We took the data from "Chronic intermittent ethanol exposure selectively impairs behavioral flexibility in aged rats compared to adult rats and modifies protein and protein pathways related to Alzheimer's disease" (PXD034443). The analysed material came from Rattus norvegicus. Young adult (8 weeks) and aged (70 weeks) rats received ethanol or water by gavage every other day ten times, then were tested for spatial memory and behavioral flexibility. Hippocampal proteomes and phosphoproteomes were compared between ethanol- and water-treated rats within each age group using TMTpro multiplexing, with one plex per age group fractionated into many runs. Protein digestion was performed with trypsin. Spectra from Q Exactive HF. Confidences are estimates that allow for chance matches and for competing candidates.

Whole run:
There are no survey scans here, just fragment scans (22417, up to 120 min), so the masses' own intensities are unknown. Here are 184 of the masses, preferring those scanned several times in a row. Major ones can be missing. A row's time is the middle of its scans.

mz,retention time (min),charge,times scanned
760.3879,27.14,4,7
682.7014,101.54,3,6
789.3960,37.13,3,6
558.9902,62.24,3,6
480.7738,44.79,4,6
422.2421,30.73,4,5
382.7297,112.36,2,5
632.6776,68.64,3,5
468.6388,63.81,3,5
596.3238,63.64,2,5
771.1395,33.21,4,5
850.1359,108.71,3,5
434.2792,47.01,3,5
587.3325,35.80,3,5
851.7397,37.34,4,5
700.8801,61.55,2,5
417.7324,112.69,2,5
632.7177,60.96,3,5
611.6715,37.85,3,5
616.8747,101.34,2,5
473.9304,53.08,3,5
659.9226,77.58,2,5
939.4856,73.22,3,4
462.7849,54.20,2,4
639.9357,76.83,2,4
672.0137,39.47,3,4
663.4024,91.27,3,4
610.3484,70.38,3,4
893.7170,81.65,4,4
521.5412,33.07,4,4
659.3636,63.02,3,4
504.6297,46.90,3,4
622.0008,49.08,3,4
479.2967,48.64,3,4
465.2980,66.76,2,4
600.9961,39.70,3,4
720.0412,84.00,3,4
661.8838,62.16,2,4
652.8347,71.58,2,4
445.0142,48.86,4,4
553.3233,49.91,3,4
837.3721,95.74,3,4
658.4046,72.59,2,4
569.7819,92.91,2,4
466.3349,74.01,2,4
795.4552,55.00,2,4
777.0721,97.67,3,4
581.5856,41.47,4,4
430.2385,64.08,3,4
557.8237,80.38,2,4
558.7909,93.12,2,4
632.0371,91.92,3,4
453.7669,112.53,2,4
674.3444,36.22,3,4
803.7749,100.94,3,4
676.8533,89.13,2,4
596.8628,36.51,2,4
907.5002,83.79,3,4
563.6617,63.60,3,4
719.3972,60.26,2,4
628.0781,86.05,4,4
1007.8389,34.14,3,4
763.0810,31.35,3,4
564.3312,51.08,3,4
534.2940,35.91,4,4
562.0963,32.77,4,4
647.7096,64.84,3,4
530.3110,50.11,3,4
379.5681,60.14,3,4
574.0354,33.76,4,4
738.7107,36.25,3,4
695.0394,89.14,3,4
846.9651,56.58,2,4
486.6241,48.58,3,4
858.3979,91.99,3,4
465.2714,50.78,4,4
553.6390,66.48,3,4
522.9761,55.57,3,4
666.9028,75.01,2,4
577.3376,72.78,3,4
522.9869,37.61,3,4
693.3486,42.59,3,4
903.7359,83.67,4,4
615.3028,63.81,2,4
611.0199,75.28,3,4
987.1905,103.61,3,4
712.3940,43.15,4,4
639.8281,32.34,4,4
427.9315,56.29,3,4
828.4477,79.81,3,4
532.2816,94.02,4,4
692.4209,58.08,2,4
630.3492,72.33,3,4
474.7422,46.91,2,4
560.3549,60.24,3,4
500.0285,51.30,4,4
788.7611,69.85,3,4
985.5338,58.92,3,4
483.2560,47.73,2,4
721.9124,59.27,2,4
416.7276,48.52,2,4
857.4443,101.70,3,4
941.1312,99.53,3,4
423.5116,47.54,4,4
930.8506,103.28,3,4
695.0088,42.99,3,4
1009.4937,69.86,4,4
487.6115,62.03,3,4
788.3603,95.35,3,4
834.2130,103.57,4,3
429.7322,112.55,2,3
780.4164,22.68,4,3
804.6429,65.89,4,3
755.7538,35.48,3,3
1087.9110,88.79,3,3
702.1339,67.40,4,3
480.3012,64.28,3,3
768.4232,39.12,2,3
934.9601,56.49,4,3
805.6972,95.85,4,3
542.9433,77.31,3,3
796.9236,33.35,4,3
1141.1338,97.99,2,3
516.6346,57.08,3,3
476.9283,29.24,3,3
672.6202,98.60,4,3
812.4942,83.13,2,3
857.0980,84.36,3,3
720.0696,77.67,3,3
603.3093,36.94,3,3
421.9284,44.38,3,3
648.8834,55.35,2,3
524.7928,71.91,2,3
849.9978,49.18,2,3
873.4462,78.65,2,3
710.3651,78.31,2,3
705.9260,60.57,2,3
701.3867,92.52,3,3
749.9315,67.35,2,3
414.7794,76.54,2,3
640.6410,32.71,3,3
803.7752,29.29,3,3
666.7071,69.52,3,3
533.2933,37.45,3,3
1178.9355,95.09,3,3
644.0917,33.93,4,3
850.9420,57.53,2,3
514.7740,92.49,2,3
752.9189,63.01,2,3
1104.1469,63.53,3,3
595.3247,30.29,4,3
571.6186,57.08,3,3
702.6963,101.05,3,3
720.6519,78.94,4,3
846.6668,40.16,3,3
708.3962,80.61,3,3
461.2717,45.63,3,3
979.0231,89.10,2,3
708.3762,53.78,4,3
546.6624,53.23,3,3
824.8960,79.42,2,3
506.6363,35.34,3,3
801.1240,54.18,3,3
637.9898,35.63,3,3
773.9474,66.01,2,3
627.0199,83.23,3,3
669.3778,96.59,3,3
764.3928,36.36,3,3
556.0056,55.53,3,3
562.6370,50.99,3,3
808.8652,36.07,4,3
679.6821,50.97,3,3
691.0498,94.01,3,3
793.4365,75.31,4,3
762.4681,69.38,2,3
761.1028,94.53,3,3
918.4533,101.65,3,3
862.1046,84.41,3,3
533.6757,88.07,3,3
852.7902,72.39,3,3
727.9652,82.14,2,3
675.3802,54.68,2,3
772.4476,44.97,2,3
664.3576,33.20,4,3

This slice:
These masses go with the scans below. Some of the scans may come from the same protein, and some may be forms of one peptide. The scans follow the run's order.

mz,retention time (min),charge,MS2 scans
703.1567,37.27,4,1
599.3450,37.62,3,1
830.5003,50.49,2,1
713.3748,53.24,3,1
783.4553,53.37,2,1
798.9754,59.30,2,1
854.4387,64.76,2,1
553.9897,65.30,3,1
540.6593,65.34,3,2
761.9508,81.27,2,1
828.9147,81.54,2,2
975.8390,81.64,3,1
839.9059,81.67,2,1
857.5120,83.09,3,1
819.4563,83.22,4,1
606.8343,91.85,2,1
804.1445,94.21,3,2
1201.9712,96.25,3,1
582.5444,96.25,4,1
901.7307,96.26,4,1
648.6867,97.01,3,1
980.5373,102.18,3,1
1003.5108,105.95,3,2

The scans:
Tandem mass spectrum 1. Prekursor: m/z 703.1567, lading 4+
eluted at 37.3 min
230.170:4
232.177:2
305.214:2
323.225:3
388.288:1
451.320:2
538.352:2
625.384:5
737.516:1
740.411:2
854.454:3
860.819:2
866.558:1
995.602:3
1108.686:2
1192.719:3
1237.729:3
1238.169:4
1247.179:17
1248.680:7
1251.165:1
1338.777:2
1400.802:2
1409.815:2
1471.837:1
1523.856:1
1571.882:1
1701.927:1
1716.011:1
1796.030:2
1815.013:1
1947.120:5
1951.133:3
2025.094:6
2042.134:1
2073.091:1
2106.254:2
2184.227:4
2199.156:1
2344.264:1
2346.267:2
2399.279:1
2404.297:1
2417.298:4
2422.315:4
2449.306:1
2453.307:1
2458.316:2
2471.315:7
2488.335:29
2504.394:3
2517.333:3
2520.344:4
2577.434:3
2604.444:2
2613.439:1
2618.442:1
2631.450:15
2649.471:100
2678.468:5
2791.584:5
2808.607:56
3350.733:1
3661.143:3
Peaks accounted for:
451.320,y1 +K[+304.2071]
538.352,y2 +S
625.384,y3 +S
740.411,y4 +D
854.454,y5 +N
1400.802,y7 +NK[+304.2071]
1471.837,y8 +A
1701.927,y10 +ET
1815.013,y11 +L
2073.091,y13 +EE
737.516,b1 +[+304.2071]-K[+304.2071]
866.558,b2 +E
995.602,b3 +E
1108.686,b4 +L
1237.729,b5 +E
1338.777,b6 +T
1409.815,b7 +A
1523.856,b8 +N
305.214,tag ion
Plausible peptides:
  [+304.2071]-K[+304.2071]EELETANK[+304.2071]NDSSK[+304.2071], 0.90

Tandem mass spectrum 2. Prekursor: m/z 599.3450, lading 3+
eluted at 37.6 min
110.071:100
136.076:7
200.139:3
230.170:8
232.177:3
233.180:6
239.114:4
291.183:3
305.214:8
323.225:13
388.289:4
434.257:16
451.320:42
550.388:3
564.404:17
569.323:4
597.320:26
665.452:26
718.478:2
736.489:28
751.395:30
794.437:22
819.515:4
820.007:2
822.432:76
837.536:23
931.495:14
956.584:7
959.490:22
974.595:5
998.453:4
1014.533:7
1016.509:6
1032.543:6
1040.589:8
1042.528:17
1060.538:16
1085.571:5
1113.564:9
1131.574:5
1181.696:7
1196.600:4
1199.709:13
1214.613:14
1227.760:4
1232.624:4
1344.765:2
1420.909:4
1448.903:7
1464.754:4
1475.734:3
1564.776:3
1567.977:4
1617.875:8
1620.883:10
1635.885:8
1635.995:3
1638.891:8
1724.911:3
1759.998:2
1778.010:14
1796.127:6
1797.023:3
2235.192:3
Peaks accounted for:
451.320,y1 +K[+304.2071]
564.404,y2 +I
665.452,y3 +T
736.489,y4 +A
837.536,y5 +T
974.595,y6 +H
1199.709,y9 +PGA
434.257,b1 +[+304.2071]-E
597.320,b2 +Y
751.395,b4 +PG
822.432,b5 +A
959.490,b6 +H
1060.538,b7 +T
1131.574,b8 +A
1232.624,b9 +T
718.478,y4-H2O
956.584,y6-H2O
1181.696,y9-H2O
1344.765,y10-H2O
1042.528,b7-H2O
1113.564,b8-H2O
1214.613,b9-H2O
569.323,a2
794.437,a5
931.495,a6
1032.543,a7
239.114,int(HT)
110.071,H immonium
136.076,Y immonium
305.214,tag ion
Plausible peptides:
  [+304.2071]-EYPGAHTATIK[+304.2071], 0.99

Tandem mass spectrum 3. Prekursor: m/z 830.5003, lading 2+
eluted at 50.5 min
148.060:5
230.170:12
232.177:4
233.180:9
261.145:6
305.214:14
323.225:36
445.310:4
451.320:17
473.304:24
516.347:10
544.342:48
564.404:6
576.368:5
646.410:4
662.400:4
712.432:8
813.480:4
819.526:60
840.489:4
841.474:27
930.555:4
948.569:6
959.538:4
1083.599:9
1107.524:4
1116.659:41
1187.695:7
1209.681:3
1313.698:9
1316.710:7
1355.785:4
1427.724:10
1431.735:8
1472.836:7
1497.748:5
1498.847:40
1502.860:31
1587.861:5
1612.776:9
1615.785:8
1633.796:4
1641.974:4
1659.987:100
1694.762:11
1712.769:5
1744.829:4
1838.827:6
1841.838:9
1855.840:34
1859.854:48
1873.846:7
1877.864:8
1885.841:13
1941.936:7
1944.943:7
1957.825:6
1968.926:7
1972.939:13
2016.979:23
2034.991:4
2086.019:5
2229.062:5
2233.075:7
Peaks accounted for:
451.320,y1 +K[+304.2071]
564.404,y2 +L
819.526,y5 +PGT
948.569,y6 +E
1116.659,y8 +PA
1187.695,y9 +A
473.304,b2 +[+304.2071]-PA
544.342,b3 +A
712.432,b5 +PA
841.474,b6 +E
1209.681,b10
930.555,y6-H2O
445.310,a2
516.347,a3
813.480,a6
1659.987,parent
305.214,tag ion
Plausible peptides:
  [+304.2071]-PAAPAEPGTLK[+304.2071], 0.99

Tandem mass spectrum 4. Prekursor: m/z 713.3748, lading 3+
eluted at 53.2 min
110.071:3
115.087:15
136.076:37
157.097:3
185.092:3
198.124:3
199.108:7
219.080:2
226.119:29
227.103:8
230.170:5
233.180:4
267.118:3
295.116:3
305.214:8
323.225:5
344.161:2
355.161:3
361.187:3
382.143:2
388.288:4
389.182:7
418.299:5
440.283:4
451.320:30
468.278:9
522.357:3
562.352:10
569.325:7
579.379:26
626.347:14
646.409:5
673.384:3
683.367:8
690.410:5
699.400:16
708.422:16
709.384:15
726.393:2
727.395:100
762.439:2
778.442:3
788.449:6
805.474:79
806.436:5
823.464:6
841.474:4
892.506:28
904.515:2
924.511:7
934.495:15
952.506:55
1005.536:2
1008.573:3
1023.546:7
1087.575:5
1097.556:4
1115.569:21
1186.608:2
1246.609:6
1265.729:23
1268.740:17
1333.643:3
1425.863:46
Peaks accounted for:
451.320,y1 +K[+304.2071]
579.379,y2 +Q
708.422,y3 +E
805.474,y4 +P
892.506,y5 +S
1023.546,y6 +M
1186.608,y7 +Y
468.278,b1 +[+304.2071]-Y
569.325,b2 +T
626.347,b3 +G
727.395,b4 +T
952.506,b6 +PQ
1115.569,b7 +Y
1246.609,b8 +M
1333.643,b9 +S
562.352,y2-NH3
690.410,y3-H2O
788.449,y4-NH3
1005.536,y6-H2O
709.384,b4-H2O
806.436,b5-H2O
934.495,b6-H2O
1097.556,b7-H2O
440.283,a1
699.400,a4
924.511,a6
1087.575,a7
157.097,int(SP-CO)
185.092,int(SP)
198.124,int(PQ-CO)
199.108,int(TP)
219.080,int(MS)
226.119,int(PQ)
227.103,int(PE)
355.161,int(PEQ)
382.143,int(YMS)
389.182,int(PQY)
136.076,Y immonium
305.214,tag ion
Plausible peptides:
  [+304.2071]-YTGTPQYMSPEQK[+304.2071], 0.99

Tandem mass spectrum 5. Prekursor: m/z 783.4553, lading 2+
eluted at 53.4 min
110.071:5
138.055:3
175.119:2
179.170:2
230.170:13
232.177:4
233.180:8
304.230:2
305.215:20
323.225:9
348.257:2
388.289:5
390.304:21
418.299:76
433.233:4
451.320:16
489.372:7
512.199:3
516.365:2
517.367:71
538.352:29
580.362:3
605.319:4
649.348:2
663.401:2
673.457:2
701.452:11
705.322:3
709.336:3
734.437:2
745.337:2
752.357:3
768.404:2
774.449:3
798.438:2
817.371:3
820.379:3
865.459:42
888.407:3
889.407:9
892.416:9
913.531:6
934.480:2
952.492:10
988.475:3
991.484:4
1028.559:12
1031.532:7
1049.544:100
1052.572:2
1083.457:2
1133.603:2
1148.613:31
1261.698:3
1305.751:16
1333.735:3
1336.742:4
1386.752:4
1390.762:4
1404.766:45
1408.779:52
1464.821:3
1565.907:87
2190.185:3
Peaks accounted for:
451.320,y1 +K[+304.2071]
538.352,y2 +S
768.404,y4 +DD
865.459,y5 +P
433.233,y5²⁺
952.492,y6 +S
1049.544,y7 +P
1148.613,y8 +V
418.299,b1 +[+304.2071]-I
517.367,b2 +V
701.452,b4 +PS
913.531,b6 +PD
1028.559,b7 +D
934.480,y6-H2O
1031.532,y7-H2O
390.304,a1
489.372,a2
673.457,a4
774.449,parent-H2O²⁺
1565.907,parent
512.199,int(PSPDD)
305.215,tag ion
Plausible peptides:
  [+304.2071]-IVPSPDDSK[+304.2071], 0.99

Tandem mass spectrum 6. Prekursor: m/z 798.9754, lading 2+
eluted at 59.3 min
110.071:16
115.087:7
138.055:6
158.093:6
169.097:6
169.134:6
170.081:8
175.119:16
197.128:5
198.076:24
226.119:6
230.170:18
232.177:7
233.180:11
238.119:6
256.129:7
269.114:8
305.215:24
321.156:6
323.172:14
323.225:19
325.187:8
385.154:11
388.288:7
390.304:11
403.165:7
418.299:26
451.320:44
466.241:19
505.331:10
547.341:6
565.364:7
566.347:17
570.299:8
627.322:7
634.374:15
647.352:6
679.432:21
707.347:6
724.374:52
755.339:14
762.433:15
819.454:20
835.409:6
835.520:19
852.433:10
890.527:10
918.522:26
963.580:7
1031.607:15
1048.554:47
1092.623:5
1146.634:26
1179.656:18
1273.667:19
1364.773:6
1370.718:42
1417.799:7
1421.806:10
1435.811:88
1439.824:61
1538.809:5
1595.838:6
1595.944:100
Peaks accounted for:
451.320,y1 +K[+304.2071]
566.347,y2 +D
679.432,y3 +L
835.520,y5 +GV
963.580,y6 +Q
1092.623,y7 +E
1179.656,y8 +S
418.299,b1 +[+304.2071]-L
505.331,b2 +S
634.374,b3 +E
762.433,b4 +Q
819.454,b5 +G
918.522,b6 +V
1031.607,b7 +L
1146.634,b8 +D
390.304,a1
890.527,a6
305.215,tag ion
Plausible peptides:
  [+304.2071]-LSEQGVLDK[+304.2071], 0.99

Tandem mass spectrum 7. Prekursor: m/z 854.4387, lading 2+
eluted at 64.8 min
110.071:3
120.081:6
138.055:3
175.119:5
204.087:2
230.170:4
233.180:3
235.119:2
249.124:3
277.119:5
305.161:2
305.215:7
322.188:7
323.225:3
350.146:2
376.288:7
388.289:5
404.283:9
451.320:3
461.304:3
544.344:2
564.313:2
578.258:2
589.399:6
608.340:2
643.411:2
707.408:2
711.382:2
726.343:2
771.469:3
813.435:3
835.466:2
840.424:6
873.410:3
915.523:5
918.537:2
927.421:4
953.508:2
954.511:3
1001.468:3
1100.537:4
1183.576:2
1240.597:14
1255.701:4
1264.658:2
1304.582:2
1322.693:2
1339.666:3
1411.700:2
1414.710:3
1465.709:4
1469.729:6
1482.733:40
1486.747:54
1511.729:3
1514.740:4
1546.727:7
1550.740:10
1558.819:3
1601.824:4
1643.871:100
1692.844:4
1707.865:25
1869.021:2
Peaks accounted for:
175.119,y1 +R
322.188,y2 +F
726.343,y6
873.410,y7 +F
1001.468,y8 +Q
1100.537,y9 +V
1304.582,y11 +GM[+15.9949]
404.283,b1 +[+304.2071]-V
461.304,b2 +G
608.340,b3 +M[+15.9949]
707.408,b4 +V
835.466,b5 +Q
305.161,y2-NH3
1183.576,y10-CH4SO
1240.597,y11-CH4SO
544.344,b3-CH4SO
643.411,b4-CH4SO
771.469,b5-CH4SO
918.537,b6-CH4SO
1322.693,b10-CH4SO
376.288,a1
1707.865,parent
120.081,F immonium
305.215,tag ion
Plausible peptides:
  [+304.2071]-VGM[+15.9949]VQFSTSEFR, 0.99

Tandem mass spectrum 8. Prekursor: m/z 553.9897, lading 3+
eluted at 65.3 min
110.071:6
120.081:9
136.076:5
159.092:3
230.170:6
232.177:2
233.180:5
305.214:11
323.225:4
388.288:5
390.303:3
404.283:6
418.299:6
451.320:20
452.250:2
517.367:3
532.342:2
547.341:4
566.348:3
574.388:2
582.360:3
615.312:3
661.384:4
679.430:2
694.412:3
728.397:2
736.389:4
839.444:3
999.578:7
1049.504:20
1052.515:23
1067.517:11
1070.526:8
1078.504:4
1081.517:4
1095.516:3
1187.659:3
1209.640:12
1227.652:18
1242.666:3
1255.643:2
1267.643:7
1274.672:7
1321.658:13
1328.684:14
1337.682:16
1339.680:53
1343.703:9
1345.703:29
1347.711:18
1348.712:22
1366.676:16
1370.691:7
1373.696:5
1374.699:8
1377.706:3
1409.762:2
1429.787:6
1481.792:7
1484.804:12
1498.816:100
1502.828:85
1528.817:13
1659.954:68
Peaks accounted for: no assignments
Plausible peptides: no peptide assigned

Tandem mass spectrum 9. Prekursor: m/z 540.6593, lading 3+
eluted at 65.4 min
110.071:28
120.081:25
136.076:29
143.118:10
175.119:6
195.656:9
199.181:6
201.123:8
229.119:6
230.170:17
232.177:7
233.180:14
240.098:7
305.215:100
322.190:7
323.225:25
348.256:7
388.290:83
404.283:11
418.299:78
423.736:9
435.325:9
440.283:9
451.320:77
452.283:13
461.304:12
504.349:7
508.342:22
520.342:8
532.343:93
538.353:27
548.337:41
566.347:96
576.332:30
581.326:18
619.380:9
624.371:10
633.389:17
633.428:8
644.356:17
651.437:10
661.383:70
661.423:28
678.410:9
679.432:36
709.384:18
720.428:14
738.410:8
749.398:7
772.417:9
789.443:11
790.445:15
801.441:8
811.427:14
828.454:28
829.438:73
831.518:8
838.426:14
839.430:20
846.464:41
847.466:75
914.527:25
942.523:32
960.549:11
Peaks accounted for: no assignments
Plausible peptides: no peptide assigned

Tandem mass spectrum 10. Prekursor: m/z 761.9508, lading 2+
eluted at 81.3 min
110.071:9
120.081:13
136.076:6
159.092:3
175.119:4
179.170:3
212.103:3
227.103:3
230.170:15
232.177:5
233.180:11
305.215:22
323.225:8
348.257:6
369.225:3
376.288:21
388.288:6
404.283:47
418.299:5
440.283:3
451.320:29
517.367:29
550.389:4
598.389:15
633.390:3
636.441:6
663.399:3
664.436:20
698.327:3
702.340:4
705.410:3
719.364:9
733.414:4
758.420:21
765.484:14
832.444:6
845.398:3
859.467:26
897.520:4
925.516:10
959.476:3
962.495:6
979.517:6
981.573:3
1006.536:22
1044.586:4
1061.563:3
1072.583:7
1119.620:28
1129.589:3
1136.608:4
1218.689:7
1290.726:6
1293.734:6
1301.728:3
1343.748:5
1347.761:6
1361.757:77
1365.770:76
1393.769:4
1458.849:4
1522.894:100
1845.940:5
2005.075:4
Peaks accounted for:
451.320,y1 +K[+304.2071]
598.389,y2 +F
758.420,y3 +C[+57.0215]
859.467,y4 +T
1006.536,y5 +F
1119.620,y6 +L
404.283,b1 +[+304.2071]-V
517.367,b2 +L
664.436,b3 +F
765.484,b4 +T
925.516,b5 +C[+57.0215]
1072.583,b6 +F
376.288,a1
636.441,a3
897.520,a5
1044.586,a6
1522.894,parent
120.081,F immonium
305.215,tag ion
Plausible peptides:
  [+304.2071]-VLFTC[+57.0215]FK[+304.2071], 0.99

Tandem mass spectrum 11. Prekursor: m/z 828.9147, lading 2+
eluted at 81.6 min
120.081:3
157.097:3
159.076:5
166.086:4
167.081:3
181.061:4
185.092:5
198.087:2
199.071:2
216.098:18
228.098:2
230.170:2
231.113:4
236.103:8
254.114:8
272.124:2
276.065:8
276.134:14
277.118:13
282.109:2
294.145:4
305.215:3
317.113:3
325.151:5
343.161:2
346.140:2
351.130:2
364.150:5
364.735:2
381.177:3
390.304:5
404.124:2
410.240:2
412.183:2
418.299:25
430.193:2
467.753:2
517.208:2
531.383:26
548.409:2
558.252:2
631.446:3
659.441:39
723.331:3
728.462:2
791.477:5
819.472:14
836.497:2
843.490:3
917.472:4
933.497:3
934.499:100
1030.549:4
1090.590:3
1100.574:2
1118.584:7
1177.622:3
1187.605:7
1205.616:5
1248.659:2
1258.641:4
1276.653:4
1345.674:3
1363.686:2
Peaks accounted for:
166.086,y1 +F
294.145,y2 +Q
381.177,y3 +S
723.331,y7
418.299,b1 +[+304.2071]-L
531.383,b2 +L
659.441,b3 +Q
819.472,b4 +C[+57.0215]
934.499,b5 +D
1118.584,b7 +PS
1205.616,b8 +S
1276.653,b9 +A
1363.686,b10 +S
276.134,y2-H2O
277.118,y2-NH3
364.150,y3-NH3
917.472,b5-NH3
1100.574,b7-H2O
1187.605,b8-H2O
1258.641,b9-H2O
1345.674,b10-H2O
390.304,a1
631.446,a3
791.477,a4
1090.590,a7
1177.622,a8
1248.659,a9
157.097,int(PS-CO)
159.076,int(SA)
167.081,int(PS-H2O)
185.092,int(PS)
198.087,int(SQ-H2O)
216.098,int(SQ)
254.114,int(PSS-H2O)
272.124,int(PSS)
276.065,int(C[+57.0215]D)
343.161,int(PSSA)
404.124,int(QC[+57.0215]D)
430.193,int(PSSAS)
517.208,int(LQC[+57.0215]D)
558.252,int(PSSASQ)
120.081,F immonium
305.215,tag ion
Plausible peptides:
  [+304.2071]-LLQC[+57.0215]DPSSASQF, 0.99

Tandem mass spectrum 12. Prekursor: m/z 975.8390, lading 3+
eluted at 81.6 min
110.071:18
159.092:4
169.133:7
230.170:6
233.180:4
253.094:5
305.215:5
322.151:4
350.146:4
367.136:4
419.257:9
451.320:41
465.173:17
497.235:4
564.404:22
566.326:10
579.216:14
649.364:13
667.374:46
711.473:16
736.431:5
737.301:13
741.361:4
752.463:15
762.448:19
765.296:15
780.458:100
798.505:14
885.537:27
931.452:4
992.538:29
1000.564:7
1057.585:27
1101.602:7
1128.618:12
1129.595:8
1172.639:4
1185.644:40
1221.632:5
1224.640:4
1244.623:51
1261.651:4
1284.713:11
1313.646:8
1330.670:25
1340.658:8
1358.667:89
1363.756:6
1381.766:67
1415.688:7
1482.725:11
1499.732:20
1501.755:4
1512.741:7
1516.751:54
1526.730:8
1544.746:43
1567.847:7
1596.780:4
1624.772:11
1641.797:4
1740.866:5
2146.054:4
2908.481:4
Peaks accounted for:
451.320,y1 +K[+304.2071]
564.404,y2 +I
711.473,y3 +F
798.505,y4 +S
885.537,y5 +S
1000.564,y6 +D
1057.585,y7 +G
1128.618,y8 +A
1185.644,y9 +G
1284.713,y10 +V
1381.766,y11 +P
1567.847,y12 +W
2146.054,y17
419.257,b1 +[+304.2071]-N
566.326,b2 +F
667.374,b3 +T
780.458,b4 +I
992.538,b6 +PD
1129.595,b7 +H
1244.623,b8 +D
1358.667,b9 +N
1544.746,b10 +W
1641.797,b11 +P
1740.866,b12 +V
1363.756,y11-H2O
649.364,b3-H2O
762.448,b4-H2O
1340.658,b9-H2O
1526.730,b10-H2O
1624.772,b11-NH3
752.463,a4
1101.602,a7
1330.670,a9
1516.751,a10
253.094,int(DH)
350.146,int(PDH)
367.136,int(HDN)
465.173,int(PDHD)
497.235,int(PVGAGD)
579.216,int(PDHDN)
765.296,int(PDHDNW)
110.071,H immonium
159.092,W immonium
305.215,tag ion
Plausible peptides:
  [+304.2071]-NFTIPDHDNWPVGAGDSSFIK[+304.2071], 0.99

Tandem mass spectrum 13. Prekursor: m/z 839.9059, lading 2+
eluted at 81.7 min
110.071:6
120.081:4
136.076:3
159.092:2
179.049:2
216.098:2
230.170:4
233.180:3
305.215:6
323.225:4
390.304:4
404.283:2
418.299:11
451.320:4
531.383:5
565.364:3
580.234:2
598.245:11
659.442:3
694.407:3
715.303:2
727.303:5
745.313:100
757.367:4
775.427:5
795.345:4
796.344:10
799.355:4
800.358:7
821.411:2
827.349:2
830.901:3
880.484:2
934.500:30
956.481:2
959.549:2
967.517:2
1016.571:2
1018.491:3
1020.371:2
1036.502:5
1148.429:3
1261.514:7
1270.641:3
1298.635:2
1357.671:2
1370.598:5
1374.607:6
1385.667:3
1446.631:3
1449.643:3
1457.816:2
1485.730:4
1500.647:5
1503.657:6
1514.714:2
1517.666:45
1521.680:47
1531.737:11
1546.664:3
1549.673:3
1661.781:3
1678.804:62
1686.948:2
Peaks accounted for:
1020.371,y9
1148.429,y10 +Q
1261.514,y11 +L
418.299,b1 +[+304.2071]-L
531.383,b2 +L
659.442,b3 +Q
956.481,b5 +C[+57.0215]D[+21.9819]
1298.635,b9
1385.667,b10 +S
1036.502,b6-NH3
390.304,a1
1270.641,a9
1357.671,a10
830.901,parent-H2O²⁺
1678.804,parent
120.081,F immonium
305.215,tag ion
Plausible peptides:
  [+304.2071]-LLQC[+57.0215]DPSSASQF, carrying a sodium ion in place of a proton (+21.982 Da) at an undetermined site, 0.40
  another sequence or form, 0.60

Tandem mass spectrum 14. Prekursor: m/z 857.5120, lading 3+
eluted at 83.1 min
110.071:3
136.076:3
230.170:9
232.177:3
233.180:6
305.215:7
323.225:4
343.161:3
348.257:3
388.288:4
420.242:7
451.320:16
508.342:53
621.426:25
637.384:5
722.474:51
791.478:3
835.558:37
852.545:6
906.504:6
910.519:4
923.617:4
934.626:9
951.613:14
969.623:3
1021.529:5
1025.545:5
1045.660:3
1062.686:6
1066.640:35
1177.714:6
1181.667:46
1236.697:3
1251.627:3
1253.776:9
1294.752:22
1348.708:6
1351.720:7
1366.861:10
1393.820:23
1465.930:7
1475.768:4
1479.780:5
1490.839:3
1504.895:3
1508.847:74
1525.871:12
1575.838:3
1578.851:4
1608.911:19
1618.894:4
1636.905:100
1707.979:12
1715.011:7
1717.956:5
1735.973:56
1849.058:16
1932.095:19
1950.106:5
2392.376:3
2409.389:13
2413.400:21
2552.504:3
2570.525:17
Peaks accounted for:
451.320,y1 +K[+304.2071]
508.342,y2 +G
621.426,y3 +I
722.474,y4 +T
835.558,y5 +I
934.626,y6 +V
1062.686,y7 +Q
1177.714,y8 +D
1504.895,y11 +DIV
420.242,b1 +[+304.2071]-D
852.545,b2 +K[+304.2071]
951.613,b3 +V
1066.640,b4 +N[+0.9840]
1181.667,b5 +D
1294.752,b6 +I
1393.820,b7 +V
1508.847,b8 +D
1636.905,b9 +Q
1735.973,b10 +V
1849.058,b11 +I
1950.106,b12 +T
1045.660,y7-NH3
1490.839,b8-H2O
1618.894,b9-H2O
1717.956,b10-H2O
1932.095,b12-H2O
923.617,a3
1608.911,a9
1707.979,a10
2570.525,parent
343.161,int(VDQ)
305.215,tag ion
Plausible peptides:
  [+304.2071]-DK[+304.2071]VN[+0.9840]DIVDQVITIGK[+304.2071], 0.99

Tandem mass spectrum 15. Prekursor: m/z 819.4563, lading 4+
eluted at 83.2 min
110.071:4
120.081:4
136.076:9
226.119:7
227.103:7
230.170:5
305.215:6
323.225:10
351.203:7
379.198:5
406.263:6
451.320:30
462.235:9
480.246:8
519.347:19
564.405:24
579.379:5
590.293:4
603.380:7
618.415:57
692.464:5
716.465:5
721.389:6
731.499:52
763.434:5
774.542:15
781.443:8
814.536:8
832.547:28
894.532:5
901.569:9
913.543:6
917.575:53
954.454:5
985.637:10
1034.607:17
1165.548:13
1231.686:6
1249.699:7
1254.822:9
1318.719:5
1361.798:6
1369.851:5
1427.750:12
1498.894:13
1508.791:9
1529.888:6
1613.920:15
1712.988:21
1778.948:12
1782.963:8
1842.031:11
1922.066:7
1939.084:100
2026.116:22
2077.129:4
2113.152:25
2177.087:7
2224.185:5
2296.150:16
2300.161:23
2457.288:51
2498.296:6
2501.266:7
Peaks accounted for:
451.320,y1 +K[+304.2071]
564.405,y2 +L
774.542,y4 +PL
985.637,y6 +PN
1254.822,y8 +RI
1369.851,y9 +D
1498.894,y10 +E
1613.920,y11 +D
1712.988,y12 +V
1842.031,y13 +E
1939.084,y14 +P
2026.116,y15 +S
2113.152,y16 +S
406.263,b1 +[+304.2071]-T
519.347,b2 +L
618.415,b3 +V
731.499,b4 +L
832.547,b5 +T
1034.607,b7 +SD
1249.699,b9 +QS
2177.087,b17
2501.266,b20 +IPN
1922.066,y14-NH3
2224.185,y17-NH3
814.536,b5-H2O
901.569,b6-H2O
1231.686,b9-H2O
1318.719,b10-H2O
227.103,int(PE)
305.215,tag ion
Plausible peptides:
  [+304.2071]-TLVLTSDQSSPEVDEDRIPNPLLK[+304.2071], 0.99

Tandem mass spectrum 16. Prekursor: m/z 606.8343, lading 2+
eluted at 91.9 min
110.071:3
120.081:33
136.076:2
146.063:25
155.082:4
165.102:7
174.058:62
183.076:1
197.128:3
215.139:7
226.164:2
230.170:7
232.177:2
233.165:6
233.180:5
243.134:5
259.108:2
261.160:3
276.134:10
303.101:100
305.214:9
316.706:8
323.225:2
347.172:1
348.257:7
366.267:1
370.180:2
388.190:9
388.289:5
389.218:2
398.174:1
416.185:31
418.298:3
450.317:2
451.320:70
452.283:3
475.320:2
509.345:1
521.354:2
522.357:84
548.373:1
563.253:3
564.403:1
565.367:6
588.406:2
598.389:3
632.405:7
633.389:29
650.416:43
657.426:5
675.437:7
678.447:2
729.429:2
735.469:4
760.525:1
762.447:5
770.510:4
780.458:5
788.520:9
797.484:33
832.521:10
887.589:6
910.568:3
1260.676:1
Peaks accounted for:
451.320,y1 +K[+304.2071]
522.357,y2 +A
650.416,y3 +Q
797.484,y4 +F
910.568,y5 +L
174.058,b1 +[+42.0106]-M
303.101,b2 +E
416.185,b3 +L
563.253,b4 +F
632.405,y3-H2O
633.389,y3-NH3
780.458,y4-NH3
398.174,b3-H2O
146.063,a1
388.190,a3
215.139,int(EL-CO)
233.165,int(LF-CO)
243.134,int(EL)
261.160,int(LF)
276.134,int(FQ)
347.172,int(FQA)
389.218,int(LFQ)
120.081,F immonium
305.214,tag ion
Plausible peptides:
  [+42.0106]-MELFQAK[+304.2071], 0.99

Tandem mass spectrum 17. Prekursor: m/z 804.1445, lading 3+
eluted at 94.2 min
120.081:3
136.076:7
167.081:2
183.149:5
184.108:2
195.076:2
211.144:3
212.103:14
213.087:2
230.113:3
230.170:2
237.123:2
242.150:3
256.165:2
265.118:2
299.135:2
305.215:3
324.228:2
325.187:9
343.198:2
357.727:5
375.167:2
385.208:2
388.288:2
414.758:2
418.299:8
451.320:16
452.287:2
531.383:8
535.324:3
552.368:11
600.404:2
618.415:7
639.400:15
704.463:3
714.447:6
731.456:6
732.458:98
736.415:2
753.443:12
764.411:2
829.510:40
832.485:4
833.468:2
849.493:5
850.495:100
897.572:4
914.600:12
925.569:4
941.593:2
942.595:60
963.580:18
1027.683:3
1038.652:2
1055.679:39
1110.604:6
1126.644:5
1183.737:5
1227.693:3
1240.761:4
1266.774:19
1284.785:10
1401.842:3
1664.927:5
Peaks accounted for:
451.320,y1 +K[+304.2071]
552.368,y2 +T
639.400,y3 +S
753.443,y4 +N
850.495,y5 +P
963.580,y6 +L
1126.644,y7 +Y
1227.693,y8 +T
418.299,b1 +[+304.2071]-L
531.383,b2 +L
618.415,b3 +S
732.458,b4 +N
829.510,b5 +P
942.595,b6 +L
1055.679,b7 +L
1183.737,b8 +Q
1284.785,b9 +T
736.415,y4-NH3
832.485,y5-H2O
833.468,y5-NH3
600.404,b3-H2O
714.447,b4-H2O
925.569,b6-NH3
1038.652,b7-NH3
1266.774,b9-H2O
704.463,a4
914.600,a6
1027.683,a7
183.149,int(PL-CO)
184.108,int(NP-CO)
211.144,int(PL)
212.103,int(NP)
230.113,int(QT)
237.123,int(TY-CO)
242.150,int(LQ)
265.118,int(TY)
299.135,int(SNP)
324.228,int(PLL)
325.187,int(NPL)
343.198,int(LQT)
452.287,int(PLLQ)
136.076,Y immonium
305.215,tag ion
Plausible peptides:
  [+304.2071]-LLSNPLLQTYLPNSTK[+304.2071], 0.99

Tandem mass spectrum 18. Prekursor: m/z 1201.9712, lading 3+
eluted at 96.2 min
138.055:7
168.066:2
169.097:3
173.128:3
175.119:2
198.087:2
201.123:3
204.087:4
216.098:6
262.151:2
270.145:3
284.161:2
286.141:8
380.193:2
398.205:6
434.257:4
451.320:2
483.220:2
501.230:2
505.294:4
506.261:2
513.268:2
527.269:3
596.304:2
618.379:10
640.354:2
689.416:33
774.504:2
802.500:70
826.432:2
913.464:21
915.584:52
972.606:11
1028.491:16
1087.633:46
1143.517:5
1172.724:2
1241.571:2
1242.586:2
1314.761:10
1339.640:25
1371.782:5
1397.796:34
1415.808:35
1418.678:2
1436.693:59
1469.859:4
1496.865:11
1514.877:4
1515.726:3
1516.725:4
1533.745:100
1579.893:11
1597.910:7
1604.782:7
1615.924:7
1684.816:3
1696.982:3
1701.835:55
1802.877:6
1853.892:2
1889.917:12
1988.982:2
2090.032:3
Peaks accounted for:
175.119,y1 +R
262.151,y2 +S
527.269,y4 +QH
640.354,y5 +L
826.432,y6 +W
913.464,y7 +S
1028.491,y8 +D
1143.517,y9 +D
1242.586,y10 +V
1339.640,y11 +P
1436.693,y12 +P
1533.745,y13 +P
1604.782,y14 +A
1701.835,y15 +P
1802.877,y16 +T
1889.917,y17 +S
1988.982,y18 +V
2090.032,y19 +T
434.257,b1 +[+304.2071]-E
505.294,b2 +A
618.379,b3 +L
689.416,b4 +A
802.500,b5 +I
915.584,b6 +I
972.606,b7 +G
1087.633,b8 +D
1314.761,b10 +IN
1415.808,b11 +T
1514.877,b12 +V
1615.924,b13 +T
1418.678,y12-H2O
1515.726,y13-H2O
1516.725,y13-NH3
1684.816,y15-NH3
1397.796,b11-H2O
1496.865,b12-H2O
1597.910,b13-H2O
1696.982,b14-H2O
774.504,a5
169.097,int(PA)
173.128,int(TV-CO)
198.087,int(NT-H2O)
201.123,int(TV)
216.098,int(NT)
270.145,int(TPA)
286.141,int(IGD)
506.261,int(PPPVD)
Plausible peptides:
  [+304.2071]-EALAIIGDINTVTVSTPAPPPVDDSWLQHSR, 0.99

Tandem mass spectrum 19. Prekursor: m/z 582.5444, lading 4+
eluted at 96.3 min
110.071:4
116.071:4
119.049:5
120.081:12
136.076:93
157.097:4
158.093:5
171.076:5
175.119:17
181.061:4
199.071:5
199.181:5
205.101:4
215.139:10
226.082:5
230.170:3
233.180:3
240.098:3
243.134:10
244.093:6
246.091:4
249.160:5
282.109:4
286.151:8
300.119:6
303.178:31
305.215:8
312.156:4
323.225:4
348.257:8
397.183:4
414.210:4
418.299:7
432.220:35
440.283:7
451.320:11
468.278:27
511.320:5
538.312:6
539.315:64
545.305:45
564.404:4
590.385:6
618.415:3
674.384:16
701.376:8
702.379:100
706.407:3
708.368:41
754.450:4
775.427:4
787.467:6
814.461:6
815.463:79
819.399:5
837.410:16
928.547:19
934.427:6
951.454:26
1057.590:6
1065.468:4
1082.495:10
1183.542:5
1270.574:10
Peaks accounted for:
175.119,y1 +R
303.178,y2 +Q
432.220,y3 +E
545.305,y4 +I
708.368,y5 +Y
837.410,y6 +E
951.454,y7 +N
1082.495,y8 +M
1183.542,y9 +T
1270.574,y10 +S
468.278,b1 +[+304.2071]-Y
539.315,b2 +A
702.379,b3 +Y
815.463,b4 +L
928.547,b5 +L
1057.590,b6 +E
158.093,y1-NH3
286.151,y2-NH3
414.210,y3-H2O
819.399,y6-H2O
934.427,y7-NH3
1065.468,y8-NH3
440.283,a1
511.320,a2
674.384,a3
787.467,a4
215.139,int(LE-CO)
226.082,int(NE-H2O)
243.134,int(LE)
244.093,int(NE)
246.091,int(MN)
136.076,Y immonium
305.215,tag ion
Plausible peptides:
  [+304.2071]-YAYLLESTMNEYIEQR, 0.99

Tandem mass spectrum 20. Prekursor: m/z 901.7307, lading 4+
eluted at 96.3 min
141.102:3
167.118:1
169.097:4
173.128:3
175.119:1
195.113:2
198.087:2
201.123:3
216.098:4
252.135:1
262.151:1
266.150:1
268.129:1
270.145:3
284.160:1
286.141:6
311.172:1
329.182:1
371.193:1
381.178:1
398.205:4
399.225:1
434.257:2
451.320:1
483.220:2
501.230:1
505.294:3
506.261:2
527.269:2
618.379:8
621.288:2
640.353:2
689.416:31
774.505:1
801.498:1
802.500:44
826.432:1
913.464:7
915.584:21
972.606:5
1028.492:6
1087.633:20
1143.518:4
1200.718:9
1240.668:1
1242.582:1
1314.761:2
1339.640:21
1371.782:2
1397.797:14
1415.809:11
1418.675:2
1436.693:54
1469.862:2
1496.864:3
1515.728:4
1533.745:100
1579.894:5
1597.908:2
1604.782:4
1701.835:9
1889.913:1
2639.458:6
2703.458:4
The same neutral mass as scan 18, in a different charge state and at about the same time. Recurring here: scan 18's y9, y10, y11, y12, y13, y14, y15 and y17.
Peaks accounted for:
175.119,y1 +R
262.151,y2 +S
527.269,y4 +QH
640.353,y5 +L
826.432,y6 +W
913.464,y7 +S
1028.492,y8 +D
1143.518,y9 +D
1242.582,y10 +V
1339.640,y11 +P
1436.693,y12 +P
1533.745,y13 +P
1604.782,y14 +A
1701.835,y15 +P
1889.913,y17 +ST
434.257,b1 +[+304.2071]-E
505.294,b2 +A
618.379,b3 +L
689.416,b4 +A
802.500,b5 +I
915.584,b6 +I
972.606,b7 +G
1087.633,b8 +D
1200.718,b9 +I
1314.761,b10 +N
1415.809,b11 +T
1418.675,y12-H2O
1515.728,y13-H2O
1397.797,b11-H2O
1496.864,b12-H2O
1597.908,b13-H2O
774.505,a5
141.102,int(PA-CO)
167.118,int(PP-CO)
169.097,int(PA)
173.128,int(TV-CO)
195.113,int(PP)
198.087,int(NT-H2O)
201.123,int(TV)
216.098,int(NT)
252.135,int(TPA-H2O)
266.150,int(PAP)
270.145,int(TPA)
286.141,int(IGD)
311.172,int(INT-H2O)
329.182,int(INT)
399.225,int(IIGD)
506.261,int(PPPVD)
621.288,int(PPPVDD)
Plausible peptides:
  [+304.2071]-EALAIIGDINTVTVSTPAPPPVDDSWLQHSR, 0.99

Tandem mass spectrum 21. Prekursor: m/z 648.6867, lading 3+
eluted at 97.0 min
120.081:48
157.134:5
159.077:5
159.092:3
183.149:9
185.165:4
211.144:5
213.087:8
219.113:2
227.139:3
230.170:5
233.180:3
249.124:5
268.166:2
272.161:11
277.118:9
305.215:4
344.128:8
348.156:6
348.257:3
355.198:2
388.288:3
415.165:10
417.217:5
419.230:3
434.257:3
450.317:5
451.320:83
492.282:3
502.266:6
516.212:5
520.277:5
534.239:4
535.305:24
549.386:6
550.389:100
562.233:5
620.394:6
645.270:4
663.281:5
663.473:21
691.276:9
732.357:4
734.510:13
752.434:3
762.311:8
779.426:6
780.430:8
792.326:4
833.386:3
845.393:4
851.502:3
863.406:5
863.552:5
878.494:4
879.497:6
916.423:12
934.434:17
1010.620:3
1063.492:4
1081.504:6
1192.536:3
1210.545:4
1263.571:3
Peaks accounted for:
451.320,y1 +K[+304.2071]
550.389,y2 +V
663.473,y3 +I
734.510,y4 +A
863.552,y5 +E
1010.620,y6 +F
159.077,b2 +TG
272.161,b3 +L
419.230,b4 +F
520.277,b5 +T
732.357,b7 +PD
934.434,b9 +MA
1081.504,b10 +F
1210.545,b11 +E
502.266,b5-H2O
845.393,b8-H2O
916.423,b9-H2O
1063.492,b10-H2O
1192.536,b11-H2O
1263.571,b12-H2O
492.282,a5
213.087,int(PD)
219.113,int(AF)
249.124,int(FT)
277.118,int(FE)
344.128,int(PDM)
348.156,int(AFE)
415.165,int(PDMA)
562.233,int(PDMAF)
691.276,int(PDMAFE)
120.081,F immonium
305.215,tag ion
Plausible peptides:
  TGLFTPDMAFEAIVK[+304.2071], 0.99

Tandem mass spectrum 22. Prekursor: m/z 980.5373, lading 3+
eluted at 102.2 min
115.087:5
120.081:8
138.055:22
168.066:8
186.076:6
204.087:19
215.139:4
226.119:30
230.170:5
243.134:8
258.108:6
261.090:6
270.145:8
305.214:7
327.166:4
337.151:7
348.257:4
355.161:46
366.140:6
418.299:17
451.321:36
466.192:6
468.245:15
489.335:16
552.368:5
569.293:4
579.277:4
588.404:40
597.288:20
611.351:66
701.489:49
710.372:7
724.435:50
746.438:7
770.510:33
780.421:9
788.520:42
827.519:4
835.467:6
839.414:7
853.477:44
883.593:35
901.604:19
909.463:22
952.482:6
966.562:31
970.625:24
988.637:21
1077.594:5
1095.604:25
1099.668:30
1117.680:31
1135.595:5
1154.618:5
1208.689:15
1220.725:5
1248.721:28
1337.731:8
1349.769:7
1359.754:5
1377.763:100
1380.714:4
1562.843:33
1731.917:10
Peaks accounted for:
451.321,y1 +K[+304.2071]
611.351,y2 +C[+57.0215]
724.435,y3 +L
853.477,y4 +E
966.562,y5 +L
1095.604,y6 +E
1208.689,y7 +L
1337.731,y8 +E
1562.843,y10 +PQ
418.299,b1 +[+304.2071]-I
489.335,b2 +A
588.404,b3 +V
701.489,b4 +L
788.520,b5 +S
901.604,b6 +L
988.637,b7 +S
1117.680,b8 +E
1248.721,b9 +M
1377.763,b10 +E
1731.917,b13 +PQE
835.467,y4-H2O
1077.594,y6-H2O
770.510,b5-H2O
883.593,b6-H2O
970.625,b7-H2O
1099.668,b8-H2O
1359.754,b10-H2O
1220.725,a9
1349.769,a10
215.139,int(EL-CO)
226.119,int(PQ)
243.134,int(EL)
258.108,int(QE)
261.090,int(EM)
337.151,int(EPQ-H2O)
355.161,int(EPQ)
468.245,int(PQEL)
597.288,int(PQELE)
710.372,int(PQELEL)
305.214,tag ion
Plausible peptides:
  [+304.2071]-IAVLSLSEMEPQELELELC[+57.0215]K[+304.2071], 0.99

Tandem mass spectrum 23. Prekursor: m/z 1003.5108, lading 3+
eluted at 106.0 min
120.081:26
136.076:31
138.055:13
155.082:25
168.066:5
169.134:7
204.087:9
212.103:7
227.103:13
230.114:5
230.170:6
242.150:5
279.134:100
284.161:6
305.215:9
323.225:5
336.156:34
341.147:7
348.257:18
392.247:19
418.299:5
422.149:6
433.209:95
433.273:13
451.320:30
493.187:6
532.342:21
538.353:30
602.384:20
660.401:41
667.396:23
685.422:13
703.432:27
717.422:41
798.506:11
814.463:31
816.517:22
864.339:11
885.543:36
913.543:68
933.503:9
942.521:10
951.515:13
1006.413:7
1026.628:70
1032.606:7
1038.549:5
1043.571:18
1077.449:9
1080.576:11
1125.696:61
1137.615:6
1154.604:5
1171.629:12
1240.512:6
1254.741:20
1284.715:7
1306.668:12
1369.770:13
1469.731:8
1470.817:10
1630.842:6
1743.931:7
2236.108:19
Peaks accounted for:
279.134,y2 +PY
336.156,y3 +G
433.209,y4 +P
433.273,b1 +[+304.2071]-Q
532.342,b2 +V
660.401,b3 +Q
717.422,b4 +G
913.543,b6 +PV
1026.628,b7 +L
1125.696,b8 +V
1254.741,b9 +E
1369.770,b10 +D
1470.817,b11 +T
1630.842,b12 +C[+57.0215]
1743.931,b13 +L
2236.108,b17
885.543,a6
155.082,int(GP)
242.150,int(ALG)
422.149,int(C[+57.0215]FN)
493.187,int(C[+57.0215]FNA)
120.081,F immonium
136.076,Y immonium
305.215,tag ion
Plausible peptides:
  [+304.2071]-QVQGPVLVEDTC[+57.0215]LC[+57.0215]FNALGGLPGPY, 0.99

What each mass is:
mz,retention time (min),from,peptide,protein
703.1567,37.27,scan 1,[+304.2071]-K[+304.2071]EELETANK[+304.2071]NDSSK[+304.2071],Top2b
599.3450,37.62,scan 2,[+304.2071]-EYPGAHTATIK[+304.2071],Gria2
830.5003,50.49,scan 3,[+304.2071]-PAAPAEPGTLK[+304.2071],Hid1
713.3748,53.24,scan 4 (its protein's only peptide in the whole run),[+304.2071]-YTGTPQYMSPEQK[+304.2071],Eif2ak2 (rests on one peptide)
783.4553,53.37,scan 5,[+304.2071]-IVPSPDDSK[+304.2071],Inpp5f
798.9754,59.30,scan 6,[+304.2071]-LSEQGVLDK[+304.2071],a variant or close relative of Gria2
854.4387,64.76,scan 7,[+304.2071]-VGM[+15.9949]VQFSTSEFR,Gria2
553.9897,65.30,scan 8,no label,-
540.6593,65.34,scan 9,no label,-
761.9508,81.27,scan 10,[+304.2071]-VLFTC[+57.0215]FK[+304.2071],Top2b
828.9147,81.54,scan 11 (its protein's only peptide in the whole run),[+304.2071]-LLQC[+57.0215]DPSSASQF,Hpca (or a close relative) (rests on one peptide)
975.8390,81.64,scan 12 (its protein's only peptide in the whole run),[+304.2071]-NFTIPDHDNWPVGAGDSSFIK[+304.2071],Pecr (rests on one peptide)
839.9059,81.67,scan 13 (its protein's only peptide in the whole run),"[+304.2071]-LLQC[+57.0215]DPSSASQF plus a sodium ion in place of a proton (+21.982 Da), site not determined (only a guess)","Hpca (or a close relative), if the peptide is right (rests on one peptide)"
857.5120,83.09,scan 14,[+304.2071]-DK[+304.2071]VN[+0.9840]DIVDQVITIGK[+304.2071],Gria2
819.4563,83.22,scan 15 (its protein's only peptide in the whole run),[+304.2071]-TLVLTSDQSSPEVDEDRIPNPLLK[+304.2071],Ppp1r1a (rests on one peptide)
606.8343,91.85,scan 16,[+42.0106]-MELFQAK[+304.2071],Inpp5f
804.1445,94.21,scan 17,[+304.2071]-LLSNPLLQTYLPNSTK[+304.2071],Hid1
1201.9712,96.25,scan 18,[+304.2071]-EALAIIGDINTVTVSTPAPPPVDDSWLQHSR,Dnm3
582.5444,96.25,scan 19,[+304.2071]-YAYLLESTMNEYIEQR,Gria2 (or a close relative)
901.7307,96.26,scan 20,[+304.2071]-EALAIIGDINTVTVSTPAPPPVDDSWLQHSR,Dnm3
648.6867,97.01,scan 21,TGLFTPDMAFEAIVK[+304.2071],Dnm3 (or a close relative)
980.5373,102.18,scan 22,[+304.2071]-IAVLSLSEMEPQELELELC[+57.0215]K[+304.2071],Inpp5f
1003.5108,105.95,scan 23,[+304.2071]-QVQGPVLVEDTC[+57.0215]LC[+57.0215]FNALGGLPGPY,Itpa

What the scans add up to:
- Scans 1 and 10: 2 peptides of DNA topoisomerase 2 (Top2b, A0A8I5Y7L4). These scans cover residues 22-35 and 738-744 of its 1614 residues.
- Scans 2, 6, 7, 14 and 19: 5 peptides of Glutamate receptor 2 (Gria2, P19491) or of its close relatives.
- Scans 3 and 17: 2 peptides of HID1 domain containing (Hid1, D4A0C3). These scans cover residues 348-363 and 604-614 of its 788 residues.
- Scans 5, 16 and 22: 3 peptides of Inositol polyphosphate-5-phosphatase F (Inpp5f, A0A8I5ZLP4). These scans cover residues 1-7, 99-118 and 130-138 of its 1140 residues.
- Scans 18, 20 and 21: 2 peptides of Dynamin-3 (Dnm3, Q08877). These scans cover residues 400-414 and 737-767 of its 869 residues. 1 of the peptides could also come from a close relative.